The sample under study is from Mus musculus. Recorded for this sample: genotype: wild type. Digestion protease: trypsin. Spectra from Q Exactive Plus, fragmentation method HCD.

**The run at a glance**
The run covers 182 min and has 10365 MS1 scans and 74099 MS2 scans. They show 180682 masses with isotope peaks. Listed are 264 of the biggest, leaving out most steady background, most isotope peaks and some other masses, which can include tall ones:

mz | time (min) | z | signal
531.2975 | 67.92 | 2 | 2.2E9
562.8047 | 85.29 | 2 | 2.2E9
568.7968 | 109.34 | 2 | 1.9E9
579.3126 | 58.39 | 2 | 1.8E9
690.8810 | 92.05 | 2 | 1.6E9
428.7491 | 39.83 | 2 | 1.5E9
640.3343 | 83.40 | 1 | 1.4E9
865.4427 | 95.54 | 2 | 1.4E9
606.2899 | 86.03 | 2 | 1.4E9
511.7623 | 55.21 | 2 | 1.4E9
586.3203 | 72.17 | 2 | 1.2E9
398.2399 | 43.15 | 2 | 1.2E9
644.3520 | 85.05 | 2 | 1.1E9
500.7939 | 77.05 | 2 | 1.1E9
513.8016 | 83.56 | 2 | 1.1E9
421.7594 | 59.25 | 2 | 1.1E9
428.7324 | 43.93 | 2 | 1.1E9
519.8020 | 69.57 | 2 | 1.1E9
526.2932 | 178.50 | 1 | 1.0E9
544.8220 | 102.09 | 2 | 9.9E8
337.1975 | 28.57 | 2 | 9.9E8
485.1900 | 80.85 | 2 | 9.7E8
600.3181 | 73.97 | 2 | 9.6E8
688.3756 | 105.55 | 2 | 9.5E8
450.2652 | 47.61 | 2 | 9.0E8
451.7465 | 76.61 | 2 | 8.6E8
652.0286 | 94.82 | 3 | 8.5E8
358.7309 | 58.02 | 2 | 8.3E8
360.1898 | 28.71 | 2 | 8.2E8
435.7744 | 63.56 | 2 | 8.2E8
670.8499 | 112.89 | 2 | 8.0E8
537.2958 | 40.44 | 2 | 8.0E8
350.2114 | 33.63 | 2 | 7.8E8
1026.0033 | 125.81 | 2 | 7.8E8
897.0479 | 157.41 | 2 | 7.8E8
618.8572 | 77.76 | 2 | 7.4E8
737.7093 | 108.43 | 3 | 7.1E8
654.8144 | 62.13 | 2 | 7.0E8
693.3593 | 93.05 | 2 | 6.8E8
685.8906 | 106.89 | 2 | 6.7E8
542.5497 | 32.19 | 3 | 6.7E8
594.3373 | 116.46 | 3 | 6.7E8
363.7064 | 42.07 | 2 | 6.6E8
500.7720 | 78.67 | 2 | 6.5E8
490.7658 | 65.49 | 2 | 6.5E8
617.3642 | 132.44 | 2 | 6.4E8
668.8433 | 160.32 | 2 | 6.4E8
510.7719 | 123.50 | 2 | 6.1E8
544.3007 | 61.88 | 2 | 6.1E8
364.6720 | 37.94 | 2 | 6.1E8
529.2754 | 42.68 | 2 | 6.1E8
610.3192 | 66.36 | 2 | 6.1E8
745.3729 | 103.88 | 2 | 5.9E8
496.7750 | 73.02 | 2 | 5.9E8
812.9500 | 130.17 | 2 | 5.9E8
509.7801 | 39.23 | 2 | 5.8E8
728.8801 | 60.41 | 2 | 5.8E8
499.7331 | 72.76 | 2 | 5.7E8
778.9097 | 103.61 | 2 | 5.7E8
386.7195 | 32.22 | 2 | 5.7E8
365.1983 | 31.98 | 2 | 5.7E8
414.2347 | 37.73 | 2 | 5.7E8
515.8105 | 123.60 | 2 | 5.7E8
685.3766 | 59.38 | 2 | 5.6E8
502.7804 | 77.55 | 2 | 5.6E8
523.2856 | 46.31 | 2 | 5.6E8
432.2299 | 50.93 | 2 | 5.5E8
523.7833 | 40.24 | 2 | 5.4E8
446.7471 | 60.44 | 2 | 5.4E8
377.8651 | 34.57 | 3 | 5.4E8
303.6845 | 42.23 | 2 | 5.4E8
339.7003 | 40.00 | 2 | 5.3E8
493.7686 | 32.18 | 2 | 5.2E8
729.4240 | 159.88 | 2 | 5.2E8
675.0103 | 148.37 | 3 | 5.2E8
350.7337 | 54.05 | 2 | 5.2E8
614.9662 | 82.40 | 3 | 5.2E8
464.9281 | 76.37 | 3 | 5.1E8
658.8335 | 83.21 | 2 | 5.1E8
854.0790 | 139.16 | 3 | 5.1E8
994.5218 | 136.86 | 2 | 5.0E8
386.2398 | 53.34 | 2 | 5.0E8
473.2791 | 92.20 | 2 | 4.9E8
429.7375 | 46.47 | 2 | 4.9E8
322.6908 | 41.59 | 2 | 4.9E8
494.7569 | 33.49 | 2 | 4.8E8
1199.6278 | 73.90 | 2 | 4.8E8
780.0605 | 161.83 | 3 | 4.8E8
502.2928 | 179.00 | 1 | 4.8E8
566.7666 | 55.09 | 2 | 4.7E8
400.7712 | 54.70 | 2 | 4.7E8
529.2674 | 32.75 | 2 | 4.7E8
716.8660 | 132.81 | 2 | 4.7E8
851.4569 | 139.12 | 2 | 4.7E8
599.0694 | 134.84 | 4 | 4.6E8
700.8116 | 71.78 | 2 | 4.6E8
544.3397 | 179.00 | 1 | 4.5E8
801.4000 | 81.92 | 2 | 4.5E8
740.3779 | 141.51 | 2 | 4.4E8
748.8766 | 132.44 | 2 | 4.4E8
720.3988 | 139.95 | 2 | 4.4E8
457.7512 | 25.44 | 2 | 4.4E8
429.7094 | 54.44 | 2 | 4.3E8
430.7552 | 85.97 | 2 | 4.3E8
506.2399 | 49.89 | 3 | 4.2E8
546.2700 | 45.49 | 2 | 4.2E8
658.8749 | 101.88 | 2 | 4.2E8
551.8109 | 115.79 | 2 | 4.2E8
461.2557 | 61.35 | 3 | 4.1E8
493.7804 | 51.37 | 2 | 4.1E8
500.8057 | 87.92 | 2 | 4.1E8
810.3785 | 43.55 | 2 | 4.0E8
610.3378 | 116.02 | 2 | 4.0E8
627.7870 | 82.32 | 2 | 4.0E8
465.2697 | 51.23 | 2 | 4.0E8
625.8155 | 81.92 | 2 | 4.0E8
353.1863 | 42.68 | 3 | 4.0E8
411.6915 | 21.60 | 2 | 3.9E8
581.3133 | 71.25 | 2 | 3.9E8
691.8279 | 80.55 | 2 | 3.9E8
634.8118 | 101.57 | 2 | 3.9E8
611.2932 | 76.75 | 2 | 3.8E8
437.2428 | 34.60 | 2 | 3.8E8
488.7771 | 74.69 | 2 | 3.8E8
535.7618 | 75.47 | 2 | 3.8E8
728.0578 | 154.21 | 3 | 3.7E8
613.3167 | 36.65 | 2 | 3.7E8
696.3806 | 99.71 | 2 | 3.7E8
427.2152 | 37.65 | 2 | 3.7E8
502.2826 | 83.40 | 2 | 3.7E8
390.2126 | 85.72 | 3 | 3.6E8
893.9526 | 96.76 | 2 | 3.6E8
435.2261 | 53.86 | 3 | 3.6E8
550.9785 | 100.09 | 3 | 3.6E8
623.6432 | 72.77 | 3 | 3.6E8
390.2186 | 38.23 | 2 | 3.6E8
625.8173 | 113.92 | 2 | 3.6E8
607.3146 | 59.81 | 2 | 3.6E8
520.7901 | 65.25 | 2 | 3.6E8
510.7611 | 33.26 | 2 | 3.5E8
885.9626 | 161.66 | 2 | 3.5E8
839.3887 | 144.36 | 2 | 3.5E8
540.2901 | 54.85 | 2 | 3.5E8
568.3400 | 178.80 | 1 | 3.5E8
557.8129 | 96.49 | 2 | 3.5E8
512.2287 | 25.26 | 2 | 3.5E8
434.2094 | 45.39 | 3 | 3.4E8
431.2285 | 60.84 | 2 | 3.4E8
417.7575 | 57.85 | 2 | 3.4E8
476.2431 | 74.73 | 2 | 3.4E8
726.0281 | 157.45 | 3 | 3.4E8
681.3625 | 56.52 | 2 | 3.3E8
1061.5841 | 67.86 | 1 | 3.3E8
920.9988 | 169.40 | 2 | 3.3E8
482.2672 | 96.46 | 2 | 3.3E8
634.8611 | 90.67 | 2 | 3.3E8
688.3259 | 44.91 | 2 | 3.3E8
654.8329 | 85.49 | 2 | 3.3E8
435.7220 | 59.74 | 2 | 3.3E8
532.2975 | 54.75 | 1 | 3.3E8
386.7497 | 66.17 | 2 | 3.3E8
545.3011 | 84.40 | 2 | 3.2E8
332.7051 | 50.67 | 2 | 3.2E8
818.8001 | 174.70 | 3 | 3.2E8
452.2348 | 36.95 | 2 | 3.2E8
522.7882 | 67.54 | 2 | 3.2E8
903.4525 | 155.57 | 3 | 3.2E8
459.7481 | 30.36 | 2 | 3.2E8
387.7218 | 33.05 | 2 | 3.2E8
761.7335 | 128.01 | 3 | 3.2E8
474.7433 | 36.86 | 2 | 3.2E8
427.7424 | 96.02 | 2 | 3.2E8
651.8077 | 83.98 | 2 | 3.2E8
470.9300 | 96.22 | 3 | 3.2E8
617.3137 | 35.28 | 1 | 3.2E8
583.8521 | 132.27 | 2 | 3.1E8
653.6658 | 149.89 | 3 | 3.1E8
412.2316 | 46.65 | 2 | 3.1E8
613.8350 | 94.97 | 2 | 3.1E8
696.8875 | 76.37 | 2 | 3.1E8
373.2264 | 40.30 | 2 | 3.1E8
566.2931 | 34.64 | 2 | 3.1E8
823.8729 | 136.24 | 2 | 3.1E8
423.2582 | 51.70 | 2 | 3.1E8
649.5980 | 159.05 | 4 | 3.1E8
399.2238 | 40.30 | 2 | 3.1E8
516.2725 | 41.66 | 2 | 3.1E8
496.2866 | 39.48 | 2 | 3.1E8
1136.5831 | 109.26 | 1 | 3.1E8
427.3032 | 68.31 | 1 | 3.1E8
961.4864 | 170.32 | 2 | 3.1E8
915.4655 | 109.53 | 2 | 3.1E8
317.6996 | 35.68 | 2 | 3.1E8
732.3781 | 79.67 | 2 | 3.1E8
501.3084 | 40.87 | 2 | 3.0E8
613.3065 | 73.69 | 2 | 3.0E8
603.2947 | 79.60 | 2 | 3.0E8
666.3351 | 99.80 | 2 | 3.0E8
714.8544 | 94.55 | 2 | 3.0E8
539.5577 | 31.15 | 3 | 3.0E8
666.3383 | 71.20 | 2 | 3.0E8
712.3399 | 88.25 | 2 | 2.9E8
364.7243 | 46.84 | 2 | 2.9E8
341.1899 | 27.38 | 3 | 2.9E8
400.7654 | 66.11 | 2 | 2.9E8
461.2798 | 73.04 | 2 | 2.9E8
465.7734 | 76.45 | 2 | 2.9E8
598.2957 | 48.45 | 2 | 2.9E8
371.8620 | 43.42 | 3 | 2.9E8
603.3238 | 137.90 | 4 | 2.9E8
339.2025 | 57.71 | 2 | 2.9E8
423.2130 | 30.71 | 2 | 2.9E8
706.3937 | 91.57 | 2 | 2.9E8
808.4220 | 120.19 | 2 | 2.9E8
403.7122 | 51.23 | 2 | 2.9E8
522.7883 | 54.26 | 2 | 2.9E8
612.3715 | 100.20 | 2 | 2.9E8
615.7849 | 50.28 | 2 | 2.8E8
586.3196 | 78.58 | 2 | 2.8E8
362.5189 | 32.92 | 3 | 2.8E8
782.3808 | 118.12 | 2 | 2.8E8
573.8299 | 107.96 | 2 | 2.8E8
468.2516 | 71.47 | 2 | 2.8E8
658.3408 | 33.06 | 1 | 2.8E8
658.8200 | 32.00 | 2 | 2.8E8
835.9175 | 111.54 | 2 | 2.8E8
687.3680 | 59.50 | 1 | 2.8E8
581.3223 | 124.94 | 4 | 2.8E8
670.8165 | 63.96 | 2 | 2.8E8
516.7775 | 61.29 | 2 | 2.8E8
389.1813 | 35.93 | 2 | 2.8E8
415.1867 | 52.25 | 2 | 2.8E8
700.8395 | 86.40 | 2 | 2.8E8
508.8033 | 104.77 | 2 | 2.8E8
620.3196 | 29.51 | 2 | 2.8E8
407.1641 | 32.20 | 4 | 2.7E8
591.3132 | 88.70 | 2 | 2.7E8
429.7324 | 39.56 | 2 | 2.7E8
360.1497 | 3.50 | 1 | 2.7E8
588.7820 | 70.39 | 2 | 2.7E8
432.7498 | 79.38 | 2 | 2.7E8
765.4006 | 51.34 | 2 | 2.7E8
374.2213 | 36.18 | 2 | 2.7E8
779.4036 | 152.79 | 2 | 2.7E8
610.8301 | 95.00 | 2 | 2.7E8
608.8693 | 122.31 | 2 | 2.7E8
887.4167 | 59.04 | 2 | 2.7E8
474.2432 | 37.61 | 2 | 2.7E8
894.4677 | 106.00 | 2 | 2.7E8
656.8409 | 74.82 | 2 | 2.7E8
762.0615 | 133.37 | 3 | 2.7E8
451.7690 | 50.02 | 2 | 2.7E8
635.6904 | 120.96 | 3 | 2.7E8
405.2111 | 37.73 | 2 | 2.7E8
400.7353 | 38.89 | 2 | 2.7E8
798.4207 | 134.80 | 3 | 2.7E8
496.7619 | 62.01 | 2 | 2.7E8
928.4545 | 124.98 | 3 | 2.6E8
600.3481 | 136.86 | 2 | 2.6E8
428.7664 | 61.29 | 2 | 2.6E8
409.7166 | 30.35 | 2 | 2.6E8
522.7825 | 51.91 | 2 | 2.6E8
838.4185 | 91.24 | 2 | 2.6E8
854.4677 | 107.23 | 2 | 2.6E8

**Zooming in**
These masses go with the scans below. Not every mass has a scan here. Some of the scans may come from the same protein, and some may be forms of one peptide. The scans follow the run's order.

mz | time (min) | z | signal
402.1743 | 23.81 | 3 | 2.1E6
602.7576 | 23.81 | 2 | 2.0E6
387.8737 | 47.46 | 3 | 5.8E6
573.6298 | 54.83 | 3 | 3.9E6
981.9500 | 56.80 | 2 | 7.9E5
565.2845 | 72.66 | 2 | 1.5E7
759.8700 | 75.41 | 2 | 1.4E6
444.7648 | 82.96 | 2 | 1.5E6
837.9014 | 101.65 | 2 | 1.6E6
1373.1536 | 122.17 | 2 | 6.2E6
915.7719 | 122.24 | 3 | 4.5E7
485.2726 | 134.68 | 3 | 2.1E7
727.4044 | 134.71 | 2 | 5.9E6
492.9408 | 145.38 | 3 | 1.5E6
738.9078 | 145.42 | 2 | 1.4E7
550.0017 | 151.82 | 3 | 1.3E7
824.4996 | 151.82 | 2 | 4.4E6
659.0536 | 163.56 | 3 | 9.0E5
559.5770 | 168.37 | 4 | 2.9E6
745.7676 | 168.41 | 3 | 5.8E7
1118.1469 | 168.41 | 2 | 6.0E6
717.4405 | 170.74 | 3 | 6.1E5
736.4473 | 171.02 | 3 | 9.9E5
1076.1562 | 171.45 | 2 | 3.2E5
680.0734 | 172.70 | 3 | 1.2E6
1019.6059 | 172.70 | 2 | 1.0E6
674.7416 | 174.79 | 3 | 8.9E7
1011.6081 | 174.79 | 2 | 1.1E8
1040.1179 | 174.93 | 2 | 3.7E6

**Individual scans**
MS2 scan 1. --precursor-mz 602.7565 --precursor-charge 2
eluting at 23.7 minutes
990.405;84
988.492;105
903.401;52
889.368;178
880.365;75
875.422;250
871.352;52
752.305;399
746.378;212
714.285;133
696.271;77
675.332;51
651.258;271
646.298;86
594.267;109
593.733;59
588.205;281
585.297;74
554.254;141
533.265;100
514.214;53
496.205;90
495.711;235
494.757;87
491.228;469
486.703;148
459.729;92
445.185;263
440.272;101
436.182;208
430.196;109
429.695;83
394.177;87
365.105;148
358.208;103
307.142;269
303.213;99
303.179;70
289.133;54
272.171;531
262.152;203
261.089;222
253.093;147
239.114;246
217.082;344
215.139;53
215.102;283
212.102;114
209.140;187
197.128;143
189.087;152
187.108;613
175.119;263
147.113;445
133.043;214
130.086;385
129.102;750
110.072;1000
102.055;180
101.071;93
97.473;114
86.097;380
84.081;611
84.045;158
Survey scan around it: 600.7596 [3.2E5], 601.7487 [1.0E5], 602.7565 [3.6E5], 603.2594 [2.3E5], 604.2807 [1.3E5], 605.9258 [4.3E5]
Identified fragments: 84.081 [immonium K-NH3], 110.072 [immonium H], 129.102 [y1-H2O], 130.086 [y1-NH3], 133.043 [immonium C(cam)], 147.113 [y1], 187.108 [a2], 215.102 [b2], 239.114 [internal TH], 289.133 [y2-H2O], 307.142 [y2], 394.177 [y3], 436.182 [y7-H2O++], 445.185 [y7++], 486.703 [y8-H2O++], 491.228 [y4], 495.711 [y8++], 554.254 [b5], 651.258 [y5], 696.271 [b6-H2O], 714.285 [b6], 752.305 [y6], 871.352 [y7-H2O], 880.365 [b8-H2O], 889.368 [y7], 990.405 [y8]
Assignment: DVTHTC(cam)PSC(cam)K (99%)
Protein: Cell death-inducing p53-target protein 1 (Cdip1, Q9DB75)

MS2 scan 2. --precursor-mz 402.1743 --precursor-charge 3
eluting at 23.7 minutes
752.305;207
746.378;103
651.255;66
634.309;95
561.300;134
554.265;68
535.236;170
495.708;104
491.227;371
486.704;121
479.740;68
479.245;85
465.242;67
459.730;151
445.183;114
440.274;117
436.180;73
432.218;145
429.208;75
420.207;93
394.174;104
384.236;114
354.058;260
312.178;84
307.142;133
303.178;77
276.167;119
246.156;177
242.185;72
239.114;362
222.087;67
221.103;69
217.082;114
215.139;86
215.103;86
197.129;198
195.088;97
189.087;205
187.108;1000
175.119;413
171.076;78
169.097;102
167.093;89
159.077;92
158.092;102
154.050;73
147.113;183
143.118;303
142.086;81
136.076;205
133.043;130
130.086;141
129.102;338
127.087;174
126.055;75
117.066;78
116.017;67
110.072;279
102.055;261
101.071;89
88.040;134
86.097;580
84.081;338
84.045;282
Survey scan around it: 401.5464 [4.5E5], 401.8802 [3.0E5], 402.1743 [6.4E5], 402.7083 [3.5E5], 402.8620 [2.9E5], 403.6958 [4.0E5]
Same neutral mass as scan 1, at another charge and at about the same time. The peaks in common include scan 1's y1, y2, y3, y4, y5, y6, y7++ and y8++.
Identified fragments: 84.081 [immonium K-NH3], 88.040 [a1], 110.072 [immonium H], 129.102 [y1-H2O], 130.086 [y1-NH3], 133.043 [immonium C(cam)], 147.113 [y1], 187.108 [a2], 215.103 [b2], 307.142 [y2], 394.174 [y3], 436.180 [y7-H2O++], 445.183 [y7++], 486.704 [y8-H2O++], 491.227 [y4], 495.708 [y8++], 651.255 [y5], 752.305 [y6]
Assignment: DVTHTC(cam)PSC(cam)K (99%)
Protein: Cell death-inducing p53-target protein 1 (Cdip1, Q9DB75)

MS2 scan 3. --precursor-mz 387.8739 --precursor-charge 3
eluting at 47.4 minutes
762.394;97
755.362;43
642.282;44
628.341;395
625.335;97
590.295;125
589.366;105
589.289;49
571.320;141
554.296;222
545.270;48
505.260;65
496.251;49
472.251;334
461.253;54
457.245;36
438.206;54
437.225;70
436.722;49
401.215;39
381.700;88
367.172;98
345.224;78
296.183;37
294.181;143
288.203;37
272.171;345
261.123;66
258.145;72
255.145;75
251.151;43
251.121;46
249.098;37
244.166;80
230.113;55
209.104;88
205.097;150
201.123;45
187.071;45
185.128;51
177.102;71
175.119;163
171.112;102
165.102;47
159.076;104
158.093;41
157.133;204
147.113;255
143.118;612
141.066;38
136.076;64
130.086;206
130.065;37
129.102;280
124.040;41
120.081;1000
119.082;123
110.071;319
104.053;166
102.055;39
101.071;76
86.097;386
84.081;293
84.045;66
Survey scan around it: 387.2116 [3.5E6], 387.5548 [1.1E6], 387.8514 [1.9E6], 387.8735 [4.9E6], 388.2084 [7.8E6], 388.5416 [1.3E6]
Identified fragments: 84.045 [immonium Q-NH3], 84.081 [immonium K-NH3], 101.071 [immonium Q], 110.071 [immonium H], 120.081 [immonium F], 129.102 [y1-H2O], 130.086 [y1-NH3], 136.076 [immonium Y], 143.118 [a2], 147.113 [y1], 171.112 [b2], 201.123 [internal VT], 209.104 [internal HA], 230.113 [internal TQ], 244.166 [a3], 261.123 [internal PY], 294.181 [y2], 367.172 [internal TQH], 381.700 [y6++], 438.206 [internal TQHA], 457.245 [y3], 496.251 [y8++], 554.296 [y4], 625.335 [y5], 762.394 [y6]
Assignment: AVTQHAPYFK (99%)
Protein: Thioredoxin-dependent peroxide reductase, mitochondrial (Prdx3, P20108)

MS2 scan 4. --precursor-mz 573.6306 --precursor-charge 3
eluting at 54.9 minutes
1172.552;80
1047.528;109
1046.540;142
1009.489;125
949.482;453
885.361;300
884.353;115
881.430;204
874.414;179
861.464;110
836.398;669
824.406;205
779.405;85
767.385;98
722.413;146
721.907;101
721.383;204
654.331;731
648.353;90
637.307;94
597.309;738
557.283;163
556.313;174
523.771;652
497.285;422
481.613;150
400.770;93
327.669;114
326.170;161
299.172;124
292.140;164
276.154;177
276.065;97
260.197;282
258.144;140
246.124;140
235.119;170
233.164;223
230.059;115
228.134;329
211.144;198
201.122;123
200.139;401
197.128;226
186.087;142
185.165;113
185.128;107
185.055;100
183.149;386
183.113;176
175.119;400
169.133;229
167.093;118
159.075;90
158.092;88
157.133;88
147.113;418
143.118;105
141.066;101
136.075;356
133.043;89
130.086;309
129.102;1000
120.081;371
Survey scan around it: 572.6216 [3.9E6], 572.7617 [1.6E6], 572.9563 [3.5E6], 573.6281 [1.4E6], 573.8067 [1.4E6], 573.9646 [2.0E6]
Identified fragments: 158.092 [y1-NH3], 175.119 [y1], 197.128 [b2-H2O], 327.669 [y5++], 557.283 [y4], 637.307 [y5-NH3], 654.331 [y5], 824.406 [b7]
Assignment: LTNHMINLQPSH(cam)TR (40%)
Protein: NADH-ubiquinone oxidoreductase chain 4 (Mtnd4, P03911), if the peptide is right

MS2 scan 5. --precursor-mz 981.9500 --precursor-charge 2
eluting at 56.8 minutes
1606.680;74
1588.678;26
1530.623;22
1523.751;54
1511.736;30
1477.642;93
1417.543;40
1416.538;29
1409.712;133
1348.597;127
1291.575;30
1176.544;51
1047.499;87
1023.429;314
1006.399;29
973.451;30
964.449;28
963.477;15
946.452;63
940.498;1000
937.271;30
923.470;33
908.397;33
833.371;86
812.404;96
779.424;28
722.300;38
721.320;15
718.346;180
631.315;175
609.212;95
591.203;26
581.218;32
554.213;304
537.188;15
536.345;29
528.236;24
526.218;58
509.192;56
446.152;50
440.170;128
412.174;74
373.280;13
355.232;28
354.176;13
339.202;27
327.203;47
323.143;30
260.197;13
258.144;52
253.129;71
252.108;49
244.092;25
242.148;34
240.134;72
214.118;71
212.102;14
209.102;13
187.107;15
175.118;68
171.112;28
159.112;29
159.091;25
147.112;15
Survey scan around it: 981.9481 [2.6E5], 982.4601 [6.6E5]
Identified fragments: 171.112 [b2], 175.118 [y1], 240.134 [b3-H2O], 258.144 [b3], 339.202 [b4-H2O], 631.315 [y6], 718.346 [y7], 833.371 [y8], 946.452 [y9], 1047.499 [y10], 1176.544 [y11], 1291.575 [y12], 1348.597 [y13], 1477.642 [y14], 1588.678 [y15-H2O], 1606.680 [y15]
Assignment: VASVEEGDETLDSPGSQSR (99%)
Protein: 1-phosphatidylinositol 4,5-bisphosphate phosphodiesterase eta-2 (Plch2, A2AP18)

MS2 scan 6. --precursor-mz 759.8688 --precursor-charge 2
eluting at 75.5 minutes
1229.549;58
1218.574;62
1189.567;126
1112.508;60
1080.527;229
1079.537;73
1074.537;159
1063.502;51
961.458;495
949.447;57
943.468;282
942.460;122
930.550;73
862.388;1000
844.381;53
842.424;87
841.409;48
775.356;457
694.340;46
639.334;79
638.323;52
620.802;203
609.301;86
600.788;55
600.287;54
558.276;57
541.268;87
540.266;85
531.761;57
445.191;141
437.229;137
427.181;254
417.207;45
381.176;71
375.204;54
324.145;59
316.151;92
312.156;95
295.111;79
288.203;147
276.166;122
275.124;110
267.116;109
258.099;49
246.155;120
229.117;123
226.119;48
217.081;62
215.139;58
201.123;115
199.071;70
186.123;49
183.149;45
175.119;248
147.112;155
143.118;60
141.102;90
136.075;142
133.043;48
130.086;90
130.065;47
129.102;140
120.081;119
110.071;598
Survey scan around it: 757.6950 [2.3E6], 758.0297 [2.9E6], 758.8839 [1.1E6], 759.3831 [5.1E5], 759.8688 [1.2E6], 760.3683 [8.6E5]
Identified fragments: 175.119 [y1], 199.071 [b2-H2O], 201.123 [internal SL], 217.081 [b2], 229.117 [internal LD], 246.155 [y2], 312.156 [b3-H2O], 316.151 [internal SLD], 427.181 [b4-H2O], 445.191 [b4], 540.266 [b5-H2O], 558.276 [b5], 639.334 [b6-H2O], 775.356 [y7], 844.381 [y8-H2O], 862.388 [y8], 961.458 [y9], 1074.537 [y10], 1189.567 [y11]
Assignment: ESLDLVSPSSEEAR (99%)
Protein: 1-phosphatidylinositol 4,5-bisphosphate phosphodiesterase eta-2 (Plch2, A2AP18)

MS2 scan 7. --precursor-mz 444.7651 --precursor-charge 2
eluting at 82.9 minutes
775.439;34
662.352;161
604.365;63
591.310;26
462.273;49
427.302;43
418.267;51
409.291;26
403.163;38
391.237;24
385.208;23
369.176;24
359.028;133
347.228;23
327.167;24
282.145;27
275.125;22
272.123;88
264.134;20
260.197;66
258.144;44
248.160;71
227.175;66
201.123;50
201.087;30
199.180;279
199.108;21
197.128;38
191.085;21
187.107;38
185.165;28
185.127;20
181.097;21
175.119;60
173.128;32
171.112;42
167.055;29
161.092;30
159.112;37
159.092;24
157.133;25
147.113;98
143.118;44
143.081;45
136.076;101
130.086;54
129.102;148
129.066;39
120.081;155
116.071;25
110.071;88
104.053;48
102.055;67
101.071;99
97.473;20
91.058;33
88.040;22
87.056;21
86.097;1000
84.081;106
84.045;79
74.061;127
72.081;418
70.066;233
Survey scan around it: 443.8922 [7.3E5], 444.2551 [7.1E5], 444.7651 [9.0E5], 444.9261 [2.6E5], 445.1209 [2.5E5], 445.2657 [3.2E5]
Identified fragments: 84.045 [immonium E-H2O], 84.081 [immonium K-NH3], 86.097 [immonium L/I], 102.055 [immonium E], 104.053 [immonium M], 129.102 [y1-H2O], 130.086 [y1-NH3], 147.113 [y1], 199.180 [a2], 227.175 [b2], 260.197 [y2], 272.123 [internal AEA], 385.208 [internal LAEA], 391.237 [y3], 403.163 [internal AEAM], 462.273 [y4], 591.310 [y5], 662.352 [y6], 775.439 [y7]
Assignment: LLAEAMLK (98%)
Protein: Endophilin-A1 (Sh3gl2, Q62420)

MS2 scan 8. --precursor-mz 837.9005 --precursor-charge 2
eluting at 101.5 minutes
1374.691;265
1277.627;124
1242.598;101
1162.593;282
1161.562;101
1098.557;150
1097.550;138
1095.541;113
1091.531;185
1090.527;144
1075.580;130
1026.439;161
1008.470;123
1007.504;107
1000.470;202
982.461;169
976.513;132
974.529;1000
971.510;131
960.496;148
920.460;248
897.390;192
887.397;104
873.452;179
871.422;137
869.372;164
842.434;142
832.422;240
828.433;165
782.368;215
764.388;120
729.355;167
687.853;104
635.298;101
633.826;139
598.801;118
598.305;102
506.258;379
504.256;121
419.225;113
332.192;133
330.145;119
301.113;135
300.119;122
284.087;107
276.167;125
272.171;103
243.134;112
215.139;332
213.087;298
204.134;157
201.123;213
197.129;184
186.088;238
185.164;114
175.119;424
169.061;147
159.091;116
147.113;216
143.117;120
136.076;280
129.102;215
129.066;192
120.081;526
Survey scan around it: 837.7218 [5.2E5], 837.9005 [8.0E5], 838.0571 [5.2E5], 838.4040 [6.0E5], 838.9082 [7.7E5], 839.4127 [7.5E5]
Identified fragments: 120.081 [immonium F], 129.102 [y1-H2O], 147.113 [y1], 169.061 [b2-NH3], 186.088 [b2], 284.087 [b3-NH3], 300.119 [internal PDS], 301.113 [b3], 687.853 [y12++], 764.388 [y6], 974.529 [y8], 1075.580 [y9], 1162.593 [y10], 1277.627 [y11], 1374.691 [y12]
Assignment: GQDPDSTPLENFNIK (99%)
Protein: Disheveled-associated activator of morphogenesis 1 (Daam1, Q8BPM0)

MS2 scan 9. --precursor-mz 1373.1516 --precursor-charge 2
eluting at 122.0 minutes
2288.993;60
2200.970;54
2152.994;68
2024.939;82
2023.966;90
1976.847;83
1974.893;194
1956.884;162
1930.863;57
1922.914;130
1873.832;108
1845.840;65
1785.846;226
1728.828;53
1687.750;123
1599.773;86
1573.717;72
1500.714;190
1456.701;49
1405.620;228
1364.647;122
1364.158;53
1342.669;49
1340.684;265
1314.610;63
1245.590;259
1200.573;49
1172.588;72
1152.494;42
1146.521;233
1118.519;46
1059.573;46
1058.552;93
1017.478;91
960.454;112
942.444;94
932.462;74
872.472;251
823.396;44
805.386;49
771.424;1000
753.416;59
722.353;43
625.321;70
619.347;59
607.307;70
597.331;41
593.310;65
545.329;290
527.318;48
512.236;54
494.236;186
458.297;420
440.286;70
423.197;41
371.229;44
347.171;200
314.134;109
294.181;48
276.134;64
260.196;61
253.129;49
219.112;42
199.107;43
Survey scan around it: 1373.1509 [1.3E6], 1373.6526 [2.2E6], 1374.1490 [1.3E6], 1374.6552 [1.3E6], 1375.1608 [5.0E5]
Identified fragments: 199.107 [internal TP], 219.112 [b2], 260.196 [y2], 276.134 [internal FQ], 314.134 [internal PES], 347.171 [b3], 423.197 [internal HGEV], 440.286 [y4-H2O], 458.297 [y4], 494.236 [b4], 512.236 [internal PESPT], 527.318 [y5-H2O], 545.329 [y5], 593.310 [b5], 625.321 [internal PESPTI], 722.353 [b6], 753.416 [y7-H2O], 771.424 [y7], 805.386 [b7-H2O], 823.396 [b7], 872.472 [y8], 932.462 [a8], 942.444 [b8-H2O], 960.454 [b8], 1017.478 [b9], 1058.552 [y9], 1118.519 [a10], 1146.521 [b10], 1172.588 [y10], 1245.590 [b11], 1340.684 [y12], 1364.158 [precursor-H2O++], 1364.647 [precursor-NH3++], 1405.620 [b12], 1500.714 [y13], 1573.717 [b14], 1599.773 [y14], 1687.750 [b15], 1728.828 [y15], 1785.846 [y16], 1845.840 [a16], 1873.832 [b16], 1922.914 [y17], 1956.884 [b17-H2O], 1974.893 [b17], 2023.966 [y18], 2152.994 [y19], 2200.970 [b19]
Assignment: AFQFVETHGEVC(cam)PANWTPESPTIK (99%)
Protein: Thioredoxin-dependent peroxide reductase, mitochondrial (Prdx3, P20108)

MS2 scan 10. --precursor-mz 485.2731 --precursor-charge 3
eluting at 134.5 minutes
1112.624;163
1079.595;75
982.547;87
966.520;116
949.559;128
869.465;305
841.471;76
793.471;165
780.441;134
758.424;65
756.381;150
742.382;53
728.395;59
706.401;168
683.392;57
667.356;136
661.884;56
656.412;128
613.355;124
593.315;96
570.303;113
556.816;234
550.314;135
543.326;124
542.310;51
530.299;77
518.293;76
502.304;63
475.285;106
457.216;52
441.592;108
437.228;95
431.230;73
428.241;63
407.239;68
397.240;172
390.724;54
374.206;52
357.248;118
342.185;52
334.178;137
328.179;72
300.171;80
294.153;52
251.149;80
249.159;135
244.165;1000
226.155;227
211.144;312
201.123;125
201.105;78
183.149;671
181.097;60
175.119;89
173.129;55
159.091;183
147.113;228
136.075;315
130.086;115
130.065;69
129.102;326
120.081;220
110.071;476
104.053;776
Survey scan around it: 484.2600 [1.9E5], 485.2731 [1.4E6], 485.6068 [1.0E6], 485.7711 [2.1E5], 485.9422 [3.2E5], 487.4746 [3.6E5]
Identified fragments: 104.053 [immonium M], 110.071 [immonium H], 129.102 [y1-H2O], 130.086 [y1-NH3], 136.075 [immonium Y], 147.113 [y1], 159.091 [immonium W], 183.149 [internal PL-CO], 201.105 [a2], 211.144 [internal PL], 226.155 [y2-H2O], 244.165 [y2], 251.149 [internal HL], 294.153 [internal GVH], 300.171 [internal LW], 334.178 [internal LYG], 342.185 [b3], 357.248 [y3], 374.206 [internal PLY], 397.240 [y6++], 407.239 [internal GVHL], 431.230 [internal PLYG], 437.228 [internal HLW], 441.592 [y11+++], 457.216 [internal YGVH], 475.285 [y8++], 530.299 [internal PLYGV], 543.326 [y4], 550.314 [internal HLWL], 556.816 [y9++], 613.355 [y10++], 656.412 [y5], 661.884 [y11++], 667.356 [internal PLYGVH], 793.471 [y6], 949.559 [y8], 1112.624 [y9]
Assignment: MPLYGVHLWLPK (99%)
Protein: NADH-ubiquinone oxidoreductase chain 4 (Mtnd4, P03911)

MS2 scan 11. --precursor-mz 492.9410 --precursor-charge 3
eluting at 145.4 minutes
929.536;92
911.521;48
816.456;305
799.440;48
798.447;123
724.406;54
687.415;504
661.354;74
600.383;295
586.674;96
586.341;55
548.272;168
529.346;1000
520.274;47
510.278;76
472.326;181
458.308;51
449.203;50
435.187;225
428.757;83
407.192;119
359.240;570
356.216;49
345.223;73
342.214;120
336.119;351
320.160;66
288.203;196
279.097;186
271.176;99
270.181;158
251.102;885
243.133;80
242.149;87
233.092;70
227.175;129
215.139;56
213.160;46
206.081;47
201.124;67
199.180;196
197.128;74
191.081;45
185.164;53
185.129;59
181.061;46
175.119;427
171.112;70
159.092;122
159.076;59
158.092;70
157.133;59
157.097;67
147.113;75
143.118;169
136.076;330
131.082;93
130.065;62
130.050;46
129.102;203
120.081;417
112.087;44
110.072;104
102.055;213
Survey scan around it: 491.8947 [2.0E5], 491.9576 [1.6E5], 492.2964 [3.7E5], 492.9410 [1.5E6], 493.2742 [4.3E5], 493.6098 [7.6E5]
Identified fragments: 102.055 [immonium E], 112.087 [immonium R-NH3], 129.102 [internal GV-CO], 131.082 [internal SA-CO], 136.076 [immonium Y], 143.118 [internal GI-CO], 157.097 [internal GV], 157.133 [internal IA-CO], 158.092 [y1-NH3], 159.076 [internal SA], 171.112 [internal GI], 175.119 [y1], 185.129 [internal IA], 185.164 [internal VL-CO], 199.180 [internal LL-CO], 213.160 [internal VL], 215.139 [internal LE-CO], 227.175 [internal LL], 242.149 [internal AGI], 243.133 [internal LE], 251.102 [a2], 270.181 [internal GVL], 271.176 [y2-NH3], 279.097 [b2], 288.203 [y2], 320.160 [internal YGV], 336.119 [b3], 342.214 [y3-NH3], 356.216 [internal LLE], 359.240 [y3], 407.192 [a4], 435.187 [b4], 472.326 [y4], 520.274 [a5], 529.346 [y5], 548.272 [b5], 600.383 [y6], 661.354 [b6], 687.415 [y7], 798.447 [y8-H2O], 816.456 [y8], 929.536 [y9]
Assignment: DYGVLLESAGIALR (99%)
Protein: Thioredoxin-dependent peroxide reductase, mitochondrial (Prdx3, P20108)

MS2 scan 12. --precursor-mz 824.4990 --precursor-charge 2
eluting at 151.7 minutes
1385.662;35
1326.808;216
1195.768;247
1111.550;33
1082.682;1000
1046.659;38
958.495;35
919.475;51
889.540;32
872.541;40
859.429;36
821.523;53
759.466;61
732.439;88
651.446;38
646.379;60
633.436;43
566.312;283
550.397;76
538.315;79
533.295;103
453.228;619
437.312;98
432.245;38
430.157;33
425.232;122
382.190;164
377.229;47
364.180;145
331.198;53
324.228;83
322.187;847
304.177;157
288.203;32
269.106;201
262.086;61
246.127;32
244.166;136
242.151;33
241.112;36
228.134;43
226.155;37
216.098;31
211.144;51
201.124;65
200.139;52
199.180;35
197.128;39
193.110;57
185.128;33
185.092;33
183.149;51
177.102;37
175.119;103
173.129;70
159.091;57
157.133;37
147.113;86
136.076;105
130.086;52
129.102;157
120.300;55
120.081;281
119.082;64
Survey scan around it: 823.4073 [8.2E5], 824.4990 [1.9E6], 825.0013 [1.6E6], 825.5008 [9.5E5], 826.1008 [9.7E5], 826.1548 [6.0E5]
Identified fragments: 129.102 [y1-H2O], 130.086 [y1-NH3], 147.113 [y1], 157.133 [a2], 183.149 [internal IP-CO], 185.092 [internal SP], 185.128 [b2], 211.144 [internal IP], 226.155 [y2-H2O], 241.112 [internal HM-CO], 244.166 [y2], 269.106 [internal HM], 304.177 [b3-H2O], 322.187 [b3], 324.228 [internal IPL], 331.198 [y3], 382.190 [internal LHM], 425.232 [a4], 432.245 [y4], 437.312 [internal IPLI], 453.228 [b4], 533.295 [y5], 538.315 [a5], 550.397 [internal PLILL], 566.312 [b5], 646.379 [y6], 651.446 [internal PLILLT], 732.439 [y13++], 759.466 [y7], 872.541 [y8], 889.540 [b8], 1082.682 [y10], 1195.768 [y11], 1326.808 [y12]
Assignment: ALHMIPLILLTTSPK (99%)
Protein: NADH-ubiquinone oxidoreductase chain 4 (Mtnd4, P03911)

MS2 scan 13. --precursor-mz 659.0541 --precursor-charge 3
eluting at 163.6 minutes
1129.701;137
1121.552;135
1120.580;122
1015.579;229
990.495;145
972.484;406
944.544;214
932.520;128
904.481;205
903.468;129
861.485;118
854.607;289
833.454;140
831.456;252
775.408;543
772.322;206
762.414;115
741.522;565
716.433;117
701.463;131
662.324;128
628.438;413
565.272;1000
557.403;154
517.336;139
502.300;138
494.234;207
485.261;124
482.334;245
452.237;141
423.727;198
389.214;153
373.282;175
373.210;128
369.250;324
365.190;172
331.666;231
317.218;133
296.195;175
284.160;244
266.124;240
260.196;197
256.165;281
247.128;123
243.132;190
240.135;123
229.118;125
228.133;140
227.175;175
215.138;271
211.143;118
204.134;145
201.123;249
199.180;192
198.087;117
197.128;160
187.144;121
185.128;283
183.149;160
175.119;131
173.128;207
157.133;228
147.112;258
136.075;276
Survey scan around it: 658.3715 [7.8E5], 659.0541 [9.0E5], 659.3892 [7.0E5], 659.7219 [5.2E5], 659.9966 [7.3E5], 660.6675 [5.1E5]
Identified fragments: 147.112 [y1], 157.133 [internal IA-CO], 183.149 [internal PI-CO], 185.128 [internal IA], 187.144 [y3++], 199.180 [internal IL-CO], 201.123 [internal VE-CO], 211.143 [internal PI], 227.175 [internal IL], 229.118 [internal VE], 256.165 [internal LAA], 260.196 [y2], 266.124 [b2], 331.666 [b6++], 365.190 [b3], 369.250 [internal ILAA], 373.282 [y3], 423.727 [b8++], 452.237 [b9++], 494.234 [b4], 557.403 [y5], 565.272 [b5], 628.438 [y6], 662.324 [b6], 741.522 [y7], 775.408 [b7], 854.607 [y8], 903.468 [b9], 972.484 [b10-H2O], 990.495 [b10], 1129.701 [y11]
Assignment: (cam)-AHVEAPIAGSMILAAILLK (50%); alternatively AH(cam)VEAPIAGSMILAAILLK (25%)
Protein: NADH-ubiquinone oxidoreductase chain 4 (Mtnd4, P03911), if the peptide is right

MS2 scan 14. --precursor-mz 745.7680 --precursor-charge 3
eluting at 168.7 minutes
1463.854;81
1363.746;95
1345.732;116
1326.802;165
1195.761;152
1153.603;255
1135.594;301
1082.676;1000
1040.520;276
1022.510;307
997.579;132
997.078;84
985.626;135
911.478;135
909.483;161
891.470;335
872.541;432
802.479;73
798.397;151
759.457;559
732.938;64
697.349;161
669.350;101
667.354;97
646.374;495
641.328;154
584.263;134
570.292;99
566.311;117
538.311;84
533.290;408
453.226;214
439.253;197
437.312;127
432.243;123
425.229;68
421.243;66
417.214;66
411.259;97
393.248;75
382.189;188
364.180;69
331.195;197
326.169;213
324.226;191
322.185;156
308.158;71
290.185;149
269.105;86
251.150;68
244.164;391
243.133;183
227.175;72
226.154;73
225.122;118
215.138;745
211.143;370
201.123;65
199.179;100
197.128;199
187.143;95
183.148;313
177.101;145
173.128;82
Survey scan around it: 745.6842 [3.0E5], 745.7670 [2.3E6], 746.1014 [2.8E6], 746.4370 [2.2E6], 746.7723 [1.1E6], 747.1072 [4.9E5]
Relative to scan 12, the neutral mass is about 587.30 Da heavier. Shared peaks include that scan's y4, y5, y6, y7, y8, y10, y11 and y12. Moved by the same mass: scan 12's b3 to 909.483 (b8 here), b4 to 1040.520 (b9 here), b5 to 1153.603 (b10 here).
Identified fragments: 183.148 [internal IP-CO], 199.179 [internal LI-CO], 211.143 [internal IP], 215.138 [a2], 225.122 [b2-H2O], 226.154 [y2-H2O], 227.175 [internal LI], 243.133 [b2], 244.164 [y2], 251.150 [internal LH], 269.105 [internal HM], 322.185 [internal ALH], 324.226 [internal IPL], 326.169 [b3-H2O], 331.195 [y3], 382.189 [internal LHM], 417.214 [internal TLMA], 432.243 [y4], 437.312 [internal IPLI], 439.253 [b4-H2O], 453.226 [internal MALH], 533.290 [y5], 570.292 [b5-H2O], 641.328 [b6-H2O], 646.374 [y6], 759.457 [y7], 872.541 [y8], 891.470 [b8-H2O], 909.483 [b8], 985.626 [y9], 997.078 [y18++], 997.579 [y18++ M+1], 1022.510 [b9-H2O], 1040.520 [b9], 1082.676 [y10], 1135.594 [b10-H2O], 1153.603 [b10], 1195.761 [y11], 1326.802 [y12], 1345.732 [b12-H2O], 1363.746 [b12], 1463.854 [y13]
Assignment: ELTLMALHMIPLILLTTSPK (99%)
Protein: NADH-ubiquinone oxidoreductase chain 4 (Mtnd4, P03911)

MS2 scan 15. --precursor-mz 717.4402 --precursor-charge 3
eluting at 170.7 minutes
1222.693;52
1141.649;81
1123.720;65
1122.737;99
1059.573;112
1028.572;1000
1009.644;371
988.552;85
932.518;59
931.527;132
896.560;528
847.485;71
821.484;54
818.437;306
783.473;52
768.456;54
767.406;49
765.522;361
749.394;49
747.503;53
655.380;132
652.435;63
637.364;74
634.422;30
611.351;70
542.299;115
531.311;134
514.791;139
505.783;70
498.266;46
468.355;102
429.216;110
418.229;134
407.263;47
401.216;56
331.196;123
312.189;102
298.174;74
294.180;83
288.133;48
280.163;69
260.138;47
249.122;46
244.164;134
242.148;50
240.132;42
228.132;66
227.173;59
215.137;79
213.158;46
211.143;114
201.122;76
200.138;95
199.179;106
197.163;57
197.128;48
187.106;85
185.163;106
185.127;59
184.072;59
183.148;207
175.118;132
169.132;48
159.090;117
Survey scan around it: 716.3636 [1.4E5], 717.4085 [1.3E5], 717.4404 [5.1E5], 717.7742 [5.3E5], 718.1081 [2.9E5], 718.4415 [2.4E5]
Identified fragments: 159.090 [immonium W], 169.132 [b3-H2O++], 183.148 [internal LP-CO], 197.128 [internal LT-H2O], 199.179 [internal II-CO], 201.122 [internal SL], 211.143 [internal LP], 215.137 [internal LT], 227.173 [internal II], 244.164 [y2], 260.138 [internal TW-CO], 280.163 [internal LPS-H2O], 288.133 [internal TW], 294.180 [internal PLT-H2O], 298.174 [internal LPS], 312.189 [internal PLT], 331.196 [y3], 401.216 [internal LTW], 418.229 [y4], 429.216 [internal PSLM], 468.355 [b4], 498.266 [internal PLTW], 505.783 [y9-H2O++], 514.791 [y9++], 531.311 [y5], 542.299 [internal PSLML], 611.351 [internal PLTWL], 634.422 [b6-H2O], 652.435 [b6], 655.380 [internal PSLMLL], 747.503 [b7-H2O], 765.522 [b7], 818.437 [y7], 896.560 [b8], 931.527 [y8], 1009.644 [b9], 1028.572 [y9], 1122.737 [b10], 1141.649 [y10]
Assignment: KIILPSLMLLPLTWLSSPK (99%)
Protein: NADH-ubiquinone oxidoreductase chain 4 (Mtnd4, P03911)

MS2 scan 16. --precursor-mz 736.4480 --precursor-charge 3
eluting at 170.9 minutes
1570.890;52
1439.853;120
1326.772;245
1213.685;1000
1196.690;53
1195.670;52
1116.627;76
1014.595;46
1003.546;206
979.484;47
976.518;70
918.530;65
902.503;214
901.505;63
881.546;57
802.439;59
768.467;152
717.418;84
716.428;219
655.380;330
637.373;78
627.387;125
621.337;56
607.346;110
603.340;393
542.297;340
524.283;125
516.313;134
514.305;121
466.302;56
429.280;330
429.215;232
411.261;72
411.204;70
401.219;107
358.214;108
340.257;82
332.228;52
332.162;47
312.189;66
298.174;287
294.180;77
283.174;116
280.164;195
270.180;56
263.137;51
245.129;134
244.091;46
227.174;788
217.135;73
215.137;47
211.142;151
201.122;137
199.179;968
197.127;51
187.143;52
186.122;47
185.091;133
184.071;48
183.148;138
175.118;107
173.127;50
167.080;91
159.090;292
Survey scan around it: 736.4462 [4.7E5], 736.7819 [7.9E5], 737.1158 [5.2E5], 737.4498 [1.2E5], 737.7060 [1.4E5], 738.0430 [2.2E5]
Identified fragments: 159.090 [immonium W], 167.080 [internal PS-H2O], 173.127 [internal SL-CO], 183.148 [internal LP-CO], 185.091 [internal PS], 187.143 [internal LT-CO], 197.127 [internal LT-H2O], 199.179 [a2], 201.122 [internal SL], 211.142 [internal LP], 215.137 [internal LT], 217.135 [internal LM-CO], 227.174 [b2], 245.129 [internal LM], 280.164 [internal LPS-H2O], 283.174 [internal PK(cam)], 294.180 [internal PLT-H2O], 298.174 [internal LPS], 312.189 [internal PLT], 332.162 [internal SLM], 332.228 [y2], 340.257 [b3], 358.214 [internal LML], 429.215 [internal PSLM], 429.280 [y3], 516.313 [y4], 542.297 [internal PSLML], 603.340 [y5], 607.346 [y10++], 655.380 [y11-NH3++], 716.428 [y6], 768.467 [b7], 881.546 [b8], 902.503 [y7], 1003.546 [y8], 1116.627 [y9], 1195.670 [y10-H2O], 1213.685 [y10], 1326.772 [y11], 1439.853 [y12], 1570.890 [y13]
Assignment: IILPSLMLLPLTWLSSPK(cam)K (55%); alternatively IILPSLMLLPLTWLSSPKK(cam) (20%)
Protein: NADH-ubiquinone oxidoreductase chain 4 (Mtnd4, P03911), if the peptide is right

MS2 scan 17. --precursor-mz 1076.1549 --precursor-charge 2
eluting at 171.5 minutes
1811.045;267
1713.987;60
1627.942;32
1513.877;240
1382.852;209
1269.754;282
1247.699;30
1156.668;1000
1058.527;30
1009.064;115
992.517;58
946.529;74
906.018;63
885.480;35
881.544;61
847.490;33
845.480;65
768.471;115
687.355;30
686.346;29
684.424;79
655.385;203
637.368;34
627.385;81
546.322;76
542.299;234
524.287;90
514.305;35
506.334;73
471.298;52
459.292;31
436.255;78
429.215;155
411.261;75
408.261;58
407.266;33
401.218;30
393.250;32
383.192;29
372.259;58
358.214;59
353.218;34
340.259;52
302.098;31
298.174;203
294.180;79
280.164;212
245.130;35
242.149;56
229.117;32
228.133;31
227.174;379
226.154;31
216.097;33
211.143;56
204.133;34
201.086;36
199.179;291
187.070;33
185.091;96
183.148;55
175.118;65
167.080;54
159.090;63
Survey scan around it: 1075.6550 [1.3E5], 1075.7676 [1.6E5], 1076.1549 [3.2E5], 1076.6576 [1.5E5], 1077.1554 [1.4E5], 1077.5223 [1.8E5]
Identified fragments: 159.090 [immonium W], 167.080 [internal PS-H2O], 183.148 [internal LP-CO], 185.091 [internal PS], 199.179 [a2], 211.143 [internal LP], 226.154 [internal PK], 227.174 [b2], 245.130 [internal LM], 280.164 [internal LPS-H2O], 298.174 [internal LPS], 340.259 [b3], 358.214 [internal LML], 372.259 [y3], 401.218 [internal LTW], 411.261 [internal ILPS], 429.215 [internal PSLM], 459.292 [y4], 471.298 [internal LMLL], 506.334 [b5-H2O], 542.299 [internal PSLML], 546.322 [y5], 655.385 [internal PSLMLL], 768.471 [b7], 845.480 [y7], 881.544 [b8], 906.018 [y16++], 946.529 [y8], 1156.668 [y10], 1269.754 [y11], 1382.852 [y12], 1513.877 [y13], 1713.987 [y15], 1811.045 [y16]
Assignment: IILPSLMLLPLTWLSSPKK at M+1 (99%)
Protein: NADH-ubiquinone oxidoreductase chain 4 (Mtnd4, P03911)

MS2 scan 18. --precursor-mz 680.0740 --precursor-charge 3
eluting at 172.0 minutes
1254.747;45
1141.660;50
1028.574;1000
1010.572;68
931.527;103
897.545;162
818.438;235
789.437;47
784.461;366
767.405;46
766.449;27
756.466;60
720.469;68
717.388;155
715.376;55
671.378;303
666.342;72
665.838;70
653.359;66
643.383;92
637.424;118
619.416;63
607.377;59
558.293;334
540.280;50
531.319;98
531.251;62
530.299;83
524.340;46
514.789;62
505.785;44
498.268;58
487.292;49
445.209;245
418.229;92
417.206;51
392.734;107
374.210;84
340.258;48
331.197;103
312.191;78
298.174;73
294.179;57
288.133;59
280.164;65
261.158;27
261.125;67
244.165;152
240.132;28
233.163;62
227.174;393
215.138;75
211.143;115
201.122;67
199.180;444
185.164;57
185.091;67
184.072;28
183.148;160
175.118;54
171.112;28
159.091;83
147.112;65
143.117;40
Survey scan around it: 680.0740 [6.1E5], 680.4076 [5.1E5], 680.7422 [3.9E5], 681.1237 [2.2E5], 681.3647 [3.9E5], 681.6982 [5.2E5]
Relative to scan 15, the neutral mass is about 112.10 Da lighter. Shared peaks include scan 15's y3, y4, y5, y7, y8, y9, y9++ and y10. Moved by the same mass: scan 15's b8 to 784.461 (b7 here), b9 to 897.545 (b8 here).
Identified fragments: 147.112 [y1], 159.091 [immonium W], 183.148 [internal LP-CO], 185.091 [internal PS], 199.180 [a2], 201.122 [internal SL], 211.143 [internal LP], 215.138 [internal LT], 227.174 [b2], 244.165 [y2], 261.125 [internal LM(ox)], 280.164 [internal LPS-H2O], 288.133 [internal TW], 294.179 [internal PLT-H2O], 298.174 [internal LPS], 312.191 [internal PLT], 331.197 [y3], 340.258 [b3], 374.210 [internal LM(ox)L], 418.229 [y4], 445.209 [internal PSLM(ox)], 487.292 [internal LM(ox)LL], 498.268 [internal PLTW], 505.785 [y9-H2O++], 514.789 [y9++], 524.340 [b5], 531.319 [y5], 558.293 [internal PSLM(ox)L], 619.416 [b6-H2O], 637.424 [b6], 671.378 [internal PSLM(ox)LL], 717.388 [y6], 756.466 [a7], 766.449 [b7-H2O], 784.461 [b7], 818.438 [y7], 897.545 [b8], 931.527 [y8], 1010.572 [y9-H2O], 1028.574 [y9], 1141.660 [y10], 1254.747 [y11]
Assignment: IILPSLM(ox)LLPLTWLSSPK (99%)
Protein: NADH-ubiquinone oxidoreductase chain 4 (Mtnd4, P03911)

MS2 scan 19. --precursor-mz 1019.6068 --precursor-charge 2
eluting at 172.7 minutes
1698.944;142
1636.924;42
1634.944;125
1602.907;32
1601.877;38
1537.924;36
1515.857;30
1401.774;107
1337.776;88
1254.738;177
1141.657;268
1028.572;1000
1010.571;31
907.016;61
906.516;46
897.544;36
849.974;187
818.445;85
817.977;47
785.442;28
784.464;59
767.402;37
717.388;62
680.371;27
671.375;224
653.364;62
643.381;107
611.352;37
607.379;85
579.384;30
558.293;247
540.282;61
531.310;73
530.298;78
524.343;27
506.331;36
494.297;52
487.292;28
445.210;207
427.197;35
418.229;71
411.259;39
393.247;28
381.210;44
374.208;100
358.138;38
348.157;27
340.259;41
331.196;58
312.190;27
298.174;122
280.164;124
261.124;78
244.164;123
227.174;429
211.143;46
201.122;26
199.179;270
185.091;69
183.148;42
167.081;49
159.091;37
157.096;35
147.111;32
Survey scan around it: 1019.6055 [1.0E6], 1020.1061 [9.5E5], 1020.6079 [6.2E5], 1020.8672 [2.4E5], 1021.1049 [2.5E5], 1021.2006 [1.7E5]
The same neutral mass as scan 18, in a different charge state. Shared peaks include that scan's y2, y3, y4, y5, y6, y9, y10 and y11.
Identified fragments: 147.111 [y1], 157.096 [internal PS-CO], 159.091 [immonium W], 167.081 [internal PS-H2O], 183.148 [internal LP-CO], 185.091 [internal PS], 199.179 [a2], 201.122 [internal SL], 211.143 [internal LP], 227.174 [b2], 244.164 [y2], 261.124 [internal LM(ox)], 280.164 [internal LPS-H2O], 298.174 [internal LPS], 312.190 [internal PLT], 331.196 [y3], 340.259 [b3], 348.157 [internal SLM(ox)], 374.208 [internal LM(ox)L], 411.259 [internal ILPS], 418.229 [y4], 445.210 [internal PSLM(ox)], 487.292 [internal LM(ox)LL], 506.331 [b5-H2O], 524.343 [b5], 531.310 [y5], 558.293 [internal PSLM(ox)L], 611.352 [internal PLTWL], 671.375 [internal PSLM(ox)LL], 717.388 [y6], 784.464 [b7], 817.977 [y15-CH4SO++], 849.974 [y15++], 897.544 [b8], 906.516 [y16++], 907.016 [y16++ M+1], 1010.571 [y9-H2O], 1028.572 [y9], 1141.657 [y10], 1254.738 [y11], 1337.776 [y12-CH4SO], 1401.774 [y12], 1601.877 [y14], 1634.944 [y15-CH4SO], 1698.944 [y15]
Assignment: IILPSLM(ox)LLPLTWLSSPK (99%)
Protein: NADH-ubiquinone oxidoreductase chain 4 (Mtnd4, P03911)

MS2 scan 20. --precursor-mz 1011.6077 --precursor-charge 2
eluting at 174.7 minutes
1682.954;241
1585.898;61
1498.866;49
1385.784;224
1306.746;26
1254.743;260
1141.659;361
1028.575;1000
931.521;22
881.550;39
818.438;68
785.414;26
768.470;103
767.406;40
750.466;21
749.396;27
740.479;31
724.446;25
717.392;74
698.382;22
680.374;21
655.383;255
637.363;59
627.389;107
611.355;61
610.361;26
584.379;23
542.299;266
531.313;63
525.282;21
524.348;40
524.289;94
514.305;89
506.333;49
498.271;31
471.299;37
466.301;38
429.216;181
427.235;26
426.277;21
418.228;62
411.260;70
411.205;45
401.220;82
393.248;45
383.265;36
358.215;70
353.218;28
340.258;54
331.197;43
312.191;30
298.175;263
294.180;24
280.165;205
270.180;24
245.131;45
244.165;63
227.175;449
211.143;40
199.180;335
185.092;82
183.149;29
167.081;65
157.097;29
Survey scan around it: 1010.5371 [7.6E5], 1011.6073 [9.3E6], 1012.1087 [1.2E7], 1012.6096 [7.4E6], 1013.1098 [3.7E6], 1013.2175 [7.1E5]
Compared with scan 19, this peptide measures about 16.00 Da lighter. Shared peaks include that scan's y2, y3, y4, y5, y6, y9, y10 and y11. Moved by the same mass: scan 19's b7 to 768.470, b8 to 881.550, y12 to 1385.784, y14 to 1585.898, y15 to 1682.954.
Identified fragments: 157.097 [internal PS-CO], 167.081 [internal PS-H2O], 183.149 [internal LP-CO], 185.092 [internal PS], 199.180 [a2], 211.143 [internal LP], 227.175 [b2], 244.165 [y2], 245.131 [internal LM], 280.165 [internal LPS-H2O], 294.180 [internal PLT-H2O], 298.175 [internal LPS], 312.191 [internal PLT], 331.197 [y3], 340.258 [b3], 358.215 [internal LML], 401.220 [internal LTW], 411.260 [internal ILPS], 418.228 [y4], 429.216 [internal PSLM], 471.299 [internal LMLL], 498.271 [internal PLTW], 506.333 [b5-H2O], 524.348 [b5], 531.313 [y5], 542.299 [internal PSLML], 611.355 [internal PLTWL], 655.383 [internal PSLMLL], 698.382 [internal PLTWLS], 717.392 [y6], 768.470 [b7], 818.438 [y7], 881.550 [b8], 931.521 [y8], 1028.575 [y9], 1141.659 [y10], 1254.743 [y11], 1385.784 [y12], 1498.866 [y13], 1585.898 [y14], 1682.954 [y15]
Assignment: IILPSLMLLPLTWLSSPK (99%)
Protein: NADH-ubiquinone oxidoreductase chain 4 (Mtnd4, P03911)

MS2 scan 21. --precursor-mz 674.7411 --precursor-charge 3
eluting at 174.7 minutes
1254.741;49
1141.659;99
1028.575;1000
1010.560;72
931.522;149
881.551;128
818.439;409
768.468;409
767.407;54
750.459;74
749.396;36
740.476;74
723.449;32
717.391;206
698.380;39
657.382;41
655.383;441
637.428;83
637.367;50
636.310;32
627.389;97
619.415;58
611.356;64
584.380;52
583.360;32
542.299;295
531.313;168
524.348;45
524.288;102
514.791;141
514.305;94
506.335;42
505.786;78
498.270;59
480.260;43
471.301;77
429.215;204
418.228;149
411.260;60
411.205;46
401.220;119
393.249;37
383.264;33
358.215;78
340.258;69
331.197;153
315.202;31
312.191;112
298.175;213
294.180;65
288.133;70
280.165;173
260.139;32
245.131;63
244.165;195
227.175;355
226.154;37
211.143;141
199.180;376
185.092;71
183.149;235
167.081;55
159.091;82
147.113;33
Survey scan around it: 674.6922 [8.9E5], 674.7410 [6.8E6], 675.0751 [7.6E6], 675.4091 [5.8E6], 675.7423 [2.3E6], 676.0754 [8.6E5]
Same neutral mass as scan 20, at another charge and at about the same time. Shared peaks include that scan's y4, y5, y6, y7, y8, y9, y10 and y11.
Identified fragments: 147.113 [y1], 159.091 [immonium W], 167.081 [internal PS-H2O], 183.149 [internal LP-CO], 185.092 [internal PS], 199.180 [a2], 211.143 [internal LP], 226.154 [y2-H2O], 227.175 [b2], 244.165 [y2], 245.131 [internal LM], 260.139 [internal TW-CO], 280.165 [internal LPS-H2O], 288.133 [internal TW], 294.180 [internal PLT-H2O], 298.175 [internal LPS], 312.191 [internal PLT], 331.197 [y3], 340.258 [b3], 358.215 [internal LML], 401.220 [internal LTW], 411.260 [internal ILPS], 418.228 [y4], 429.215 [internal PSLM], 471.301 [internal LMLL], 498.270 [internal PLTW], 505.786 [y9-H2O++], 506.335 [b5-H2O], 514.305 [internal LTWL], 514.791 [y9++], 524.348 [b5], 531.313 [y5], 542.299 [internal PSLML], 611.356 [internal PLTWL], 619.415 [b6-H2O], 637.428 [b6], 655.383 [internal PSLMLL], 717.391 [y6], 740.476 [a7], 750.459 [b7-H2O], 768.468 [b7], 818.439 [y7], 881.551 [b8], 931.522 [y8], 1010.560 [y9-H2O], 1028.575 [y9], 1141.659 [y10], 1254.741 [y11]
Assignment: IILPSLMLLPLTWLSSPK (99%)
Protein: NADH-ubiquinone oxidoreductase chain 4 (Mtnd4, P03911)

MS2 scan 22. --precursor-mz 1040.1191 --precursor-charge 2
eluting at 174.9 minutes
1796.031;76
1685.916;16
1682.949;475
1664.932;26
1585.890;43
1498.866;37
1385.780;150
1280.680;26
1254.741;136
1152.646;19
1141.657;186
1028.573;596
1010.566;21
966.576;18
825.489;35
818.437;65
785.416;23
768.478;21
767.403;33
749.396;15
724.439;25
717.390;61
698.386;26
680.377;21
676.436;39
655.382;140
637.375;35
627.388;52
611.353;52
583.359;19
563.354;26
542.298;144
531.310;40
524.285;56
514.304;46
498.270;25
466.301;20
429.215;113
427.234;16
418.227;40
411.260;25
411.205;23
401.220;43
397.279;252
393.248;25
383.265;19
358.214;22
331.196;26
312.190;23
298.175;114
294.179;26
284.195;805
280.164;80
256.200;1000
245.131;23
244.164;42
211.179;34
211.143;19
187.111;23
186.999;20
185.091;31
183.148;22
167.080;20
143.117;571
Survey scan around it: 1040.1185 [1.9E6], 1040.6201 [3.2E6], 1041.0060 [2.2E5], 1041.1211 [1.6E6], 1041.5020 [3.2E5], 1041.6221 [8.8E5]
Relative to scan 21, this peptide measures about 57.02 Da heavier. Recurring here: that scan's y3, y4, y5, y6, y7, y9, y10 and y11. Shifted by that mass: scan 21's b2 to 284.195, b3 to 397.279, b7 to 825.489.
Identified fragments: 143.117 [a1], 167.080 [internal PS-H2O], 183.148 [internal LP-CO], 185.091 [internal PS], 211.143 [internal LP], 244.164 [y2], 245.131 [internal LM], 256.200 [a2], 280.164 [internal LPS-H2O], 284.195 [b2], 294.179 [internal PLT-H2O], 298.175 [internal LPS], 312.190 [internal PLT], 331.196 [y3], 358.214 [internal LML], 397.279 [b3], 411.260 [internal ILPS], 418.227 [y4], 429.215 [internal PSLM], 498.270 [internal PLTW], 514.304 [internal LTWL], 531.310 [y5], 542.298 [internal PSLML], 563.354 [b5-H2O], 611.353 [internal PLTWL], 655.382 [internal PSLMLL], 676.436 [b6-H2O], 698.386 [internal PLTWLS], 717.390 [y6], 818.437 [y7], 825.489 [b7], 1010.566 [y9-H2O], 1028.573 [y9], 1141.657 [y10], 1254.741 [y11], 1385.780 [y12], 1498.866 [y13], 1585.890 [y14], 1664.932 [y15-H2O], 1682.949 [y15], 1796.031 [y16]
Assignment: (cam)-IILPSLMLLPLTWLSSPK (75%)
Protein: NADH-ubiquinone oxidoreductase chain 4 (Mtnd4, P03911), if the peptide is right

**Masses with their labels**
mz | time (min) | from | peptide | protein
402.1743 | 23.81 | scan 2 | DVTHTC(cam)PSC(cam)K | Cdip1
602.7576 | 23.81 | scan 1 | DVTHTC(cam)PSC(cam)K | Cdip1
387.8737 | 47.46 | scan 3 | AVTQHAPYFK | Prdx3
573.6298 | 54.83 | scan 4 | LTNHMINLQPSH(cam)TR (only a guess) | Mtnd4, if the peptide is right
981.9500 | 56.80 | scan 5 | VASVEEGDETLDSPGSQSR | Plch2
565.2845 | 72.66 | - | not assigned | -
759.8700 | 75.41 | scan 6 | ESLDLVSPSSEEAR | Plch2
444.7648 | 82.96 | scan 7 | LLAEAMLK | Sh3gl2
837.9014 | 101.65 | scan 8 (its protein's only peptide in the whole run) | GQDPDSTPLENFNIK | Daam1 (rests on one peptide)
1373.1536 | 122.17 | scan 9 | AFQFVETHGEVC(cam)PANWTPESPTIK | Prdx3
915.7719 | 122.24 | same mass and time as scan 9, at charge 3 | AFQFVETHGEVC(cam)PANWTPESPTIK | Prdx3
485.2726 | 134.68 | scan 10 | MPLYGVHLWLPK | Mtnd4
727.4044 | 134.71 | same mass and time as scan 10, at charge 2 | MPLYGVHLWLPK | Mtnd4
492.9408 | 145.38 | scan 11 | DYGVLLESAGIALR | Prdx3
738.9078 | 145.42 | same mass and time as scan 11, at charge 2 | DYGVLLESAGIALR | Prdx3
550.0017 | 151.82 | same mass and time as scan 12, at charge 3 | ALHMIPLILLTTSPK | Mtnd4
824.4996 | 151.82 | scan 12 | ALHMIPLILLTTSPK | Mtnd4
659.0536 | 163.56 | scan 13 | (cam)-AHVEAPIAGSMILAAILLK (uncertain) | Mtnd4, if the peptide is right
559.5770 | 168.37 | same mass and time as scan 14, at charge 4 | ELTLMALHMIPLILLTTSPK | Mtnd4
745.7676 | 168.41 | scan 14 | ELTLMALHMIPLILLTTSPK | Mtnd4
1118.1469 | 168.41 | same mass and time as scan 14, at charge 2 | ELTLMALHMIPLILLTTSPK | Mtnd4
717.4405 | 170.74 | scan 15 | KIILPSLMLLPLTWLSSPK | Mtnd4
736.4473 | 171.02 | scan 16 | IILPSLMLLPLTWLSSPK(cam)K (uncertain) | Mtnd4, if the peptide is right
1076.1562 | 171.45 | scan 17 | IILPSLMLLPLTWLSSPKK at M+1 | Mtnd4
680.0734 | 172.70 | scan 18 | IILPSLM(ox)LLPLTWLSSPK | Mtnd4
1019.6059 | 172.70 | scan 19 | IILPSLM(ox)LLPLTWLSSPK | Mtnd4
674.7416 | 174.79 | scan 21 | IILPSLMLLPLTWLSSPK | Mtnd4
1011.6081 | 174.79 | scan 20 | IILPSLMLLPLTWLSSPK | Mtnd4
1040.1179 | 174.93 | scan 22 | (cam)-IILPSLMLLPLTWLSSPK (uncertain) | Mtnd4, if the peptide is right

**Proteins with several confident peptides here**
- Scans 3, 9 and 11: 3 peptides of Thioredoxin-dependent peroxide reductase, mitochondrial (Prdx3, P20108). These scans cover residues 65-74, 172-185 and 219-242 of its 257 residues.
- Scans 5 and 6: 2 peptides of 1-phosphatidylinositol 4,5-bisphosphate phosphodiesterase eta-2 (Plch2, A2AP18). These scans cover residues 205-218 and 674-692 of its 1501 residues.
- Scans 10, 12, 14, 15, 17, 18, 19, 20 and 21: 6 peptides of NADH-ubiquinone oxidoreductase chain 4 (Mtnd4, P03911). These scans cover residues 3-22, 207-218 and 433-452 of its 459 residues. Scans 4, 13, 16 and 22 may belong here too.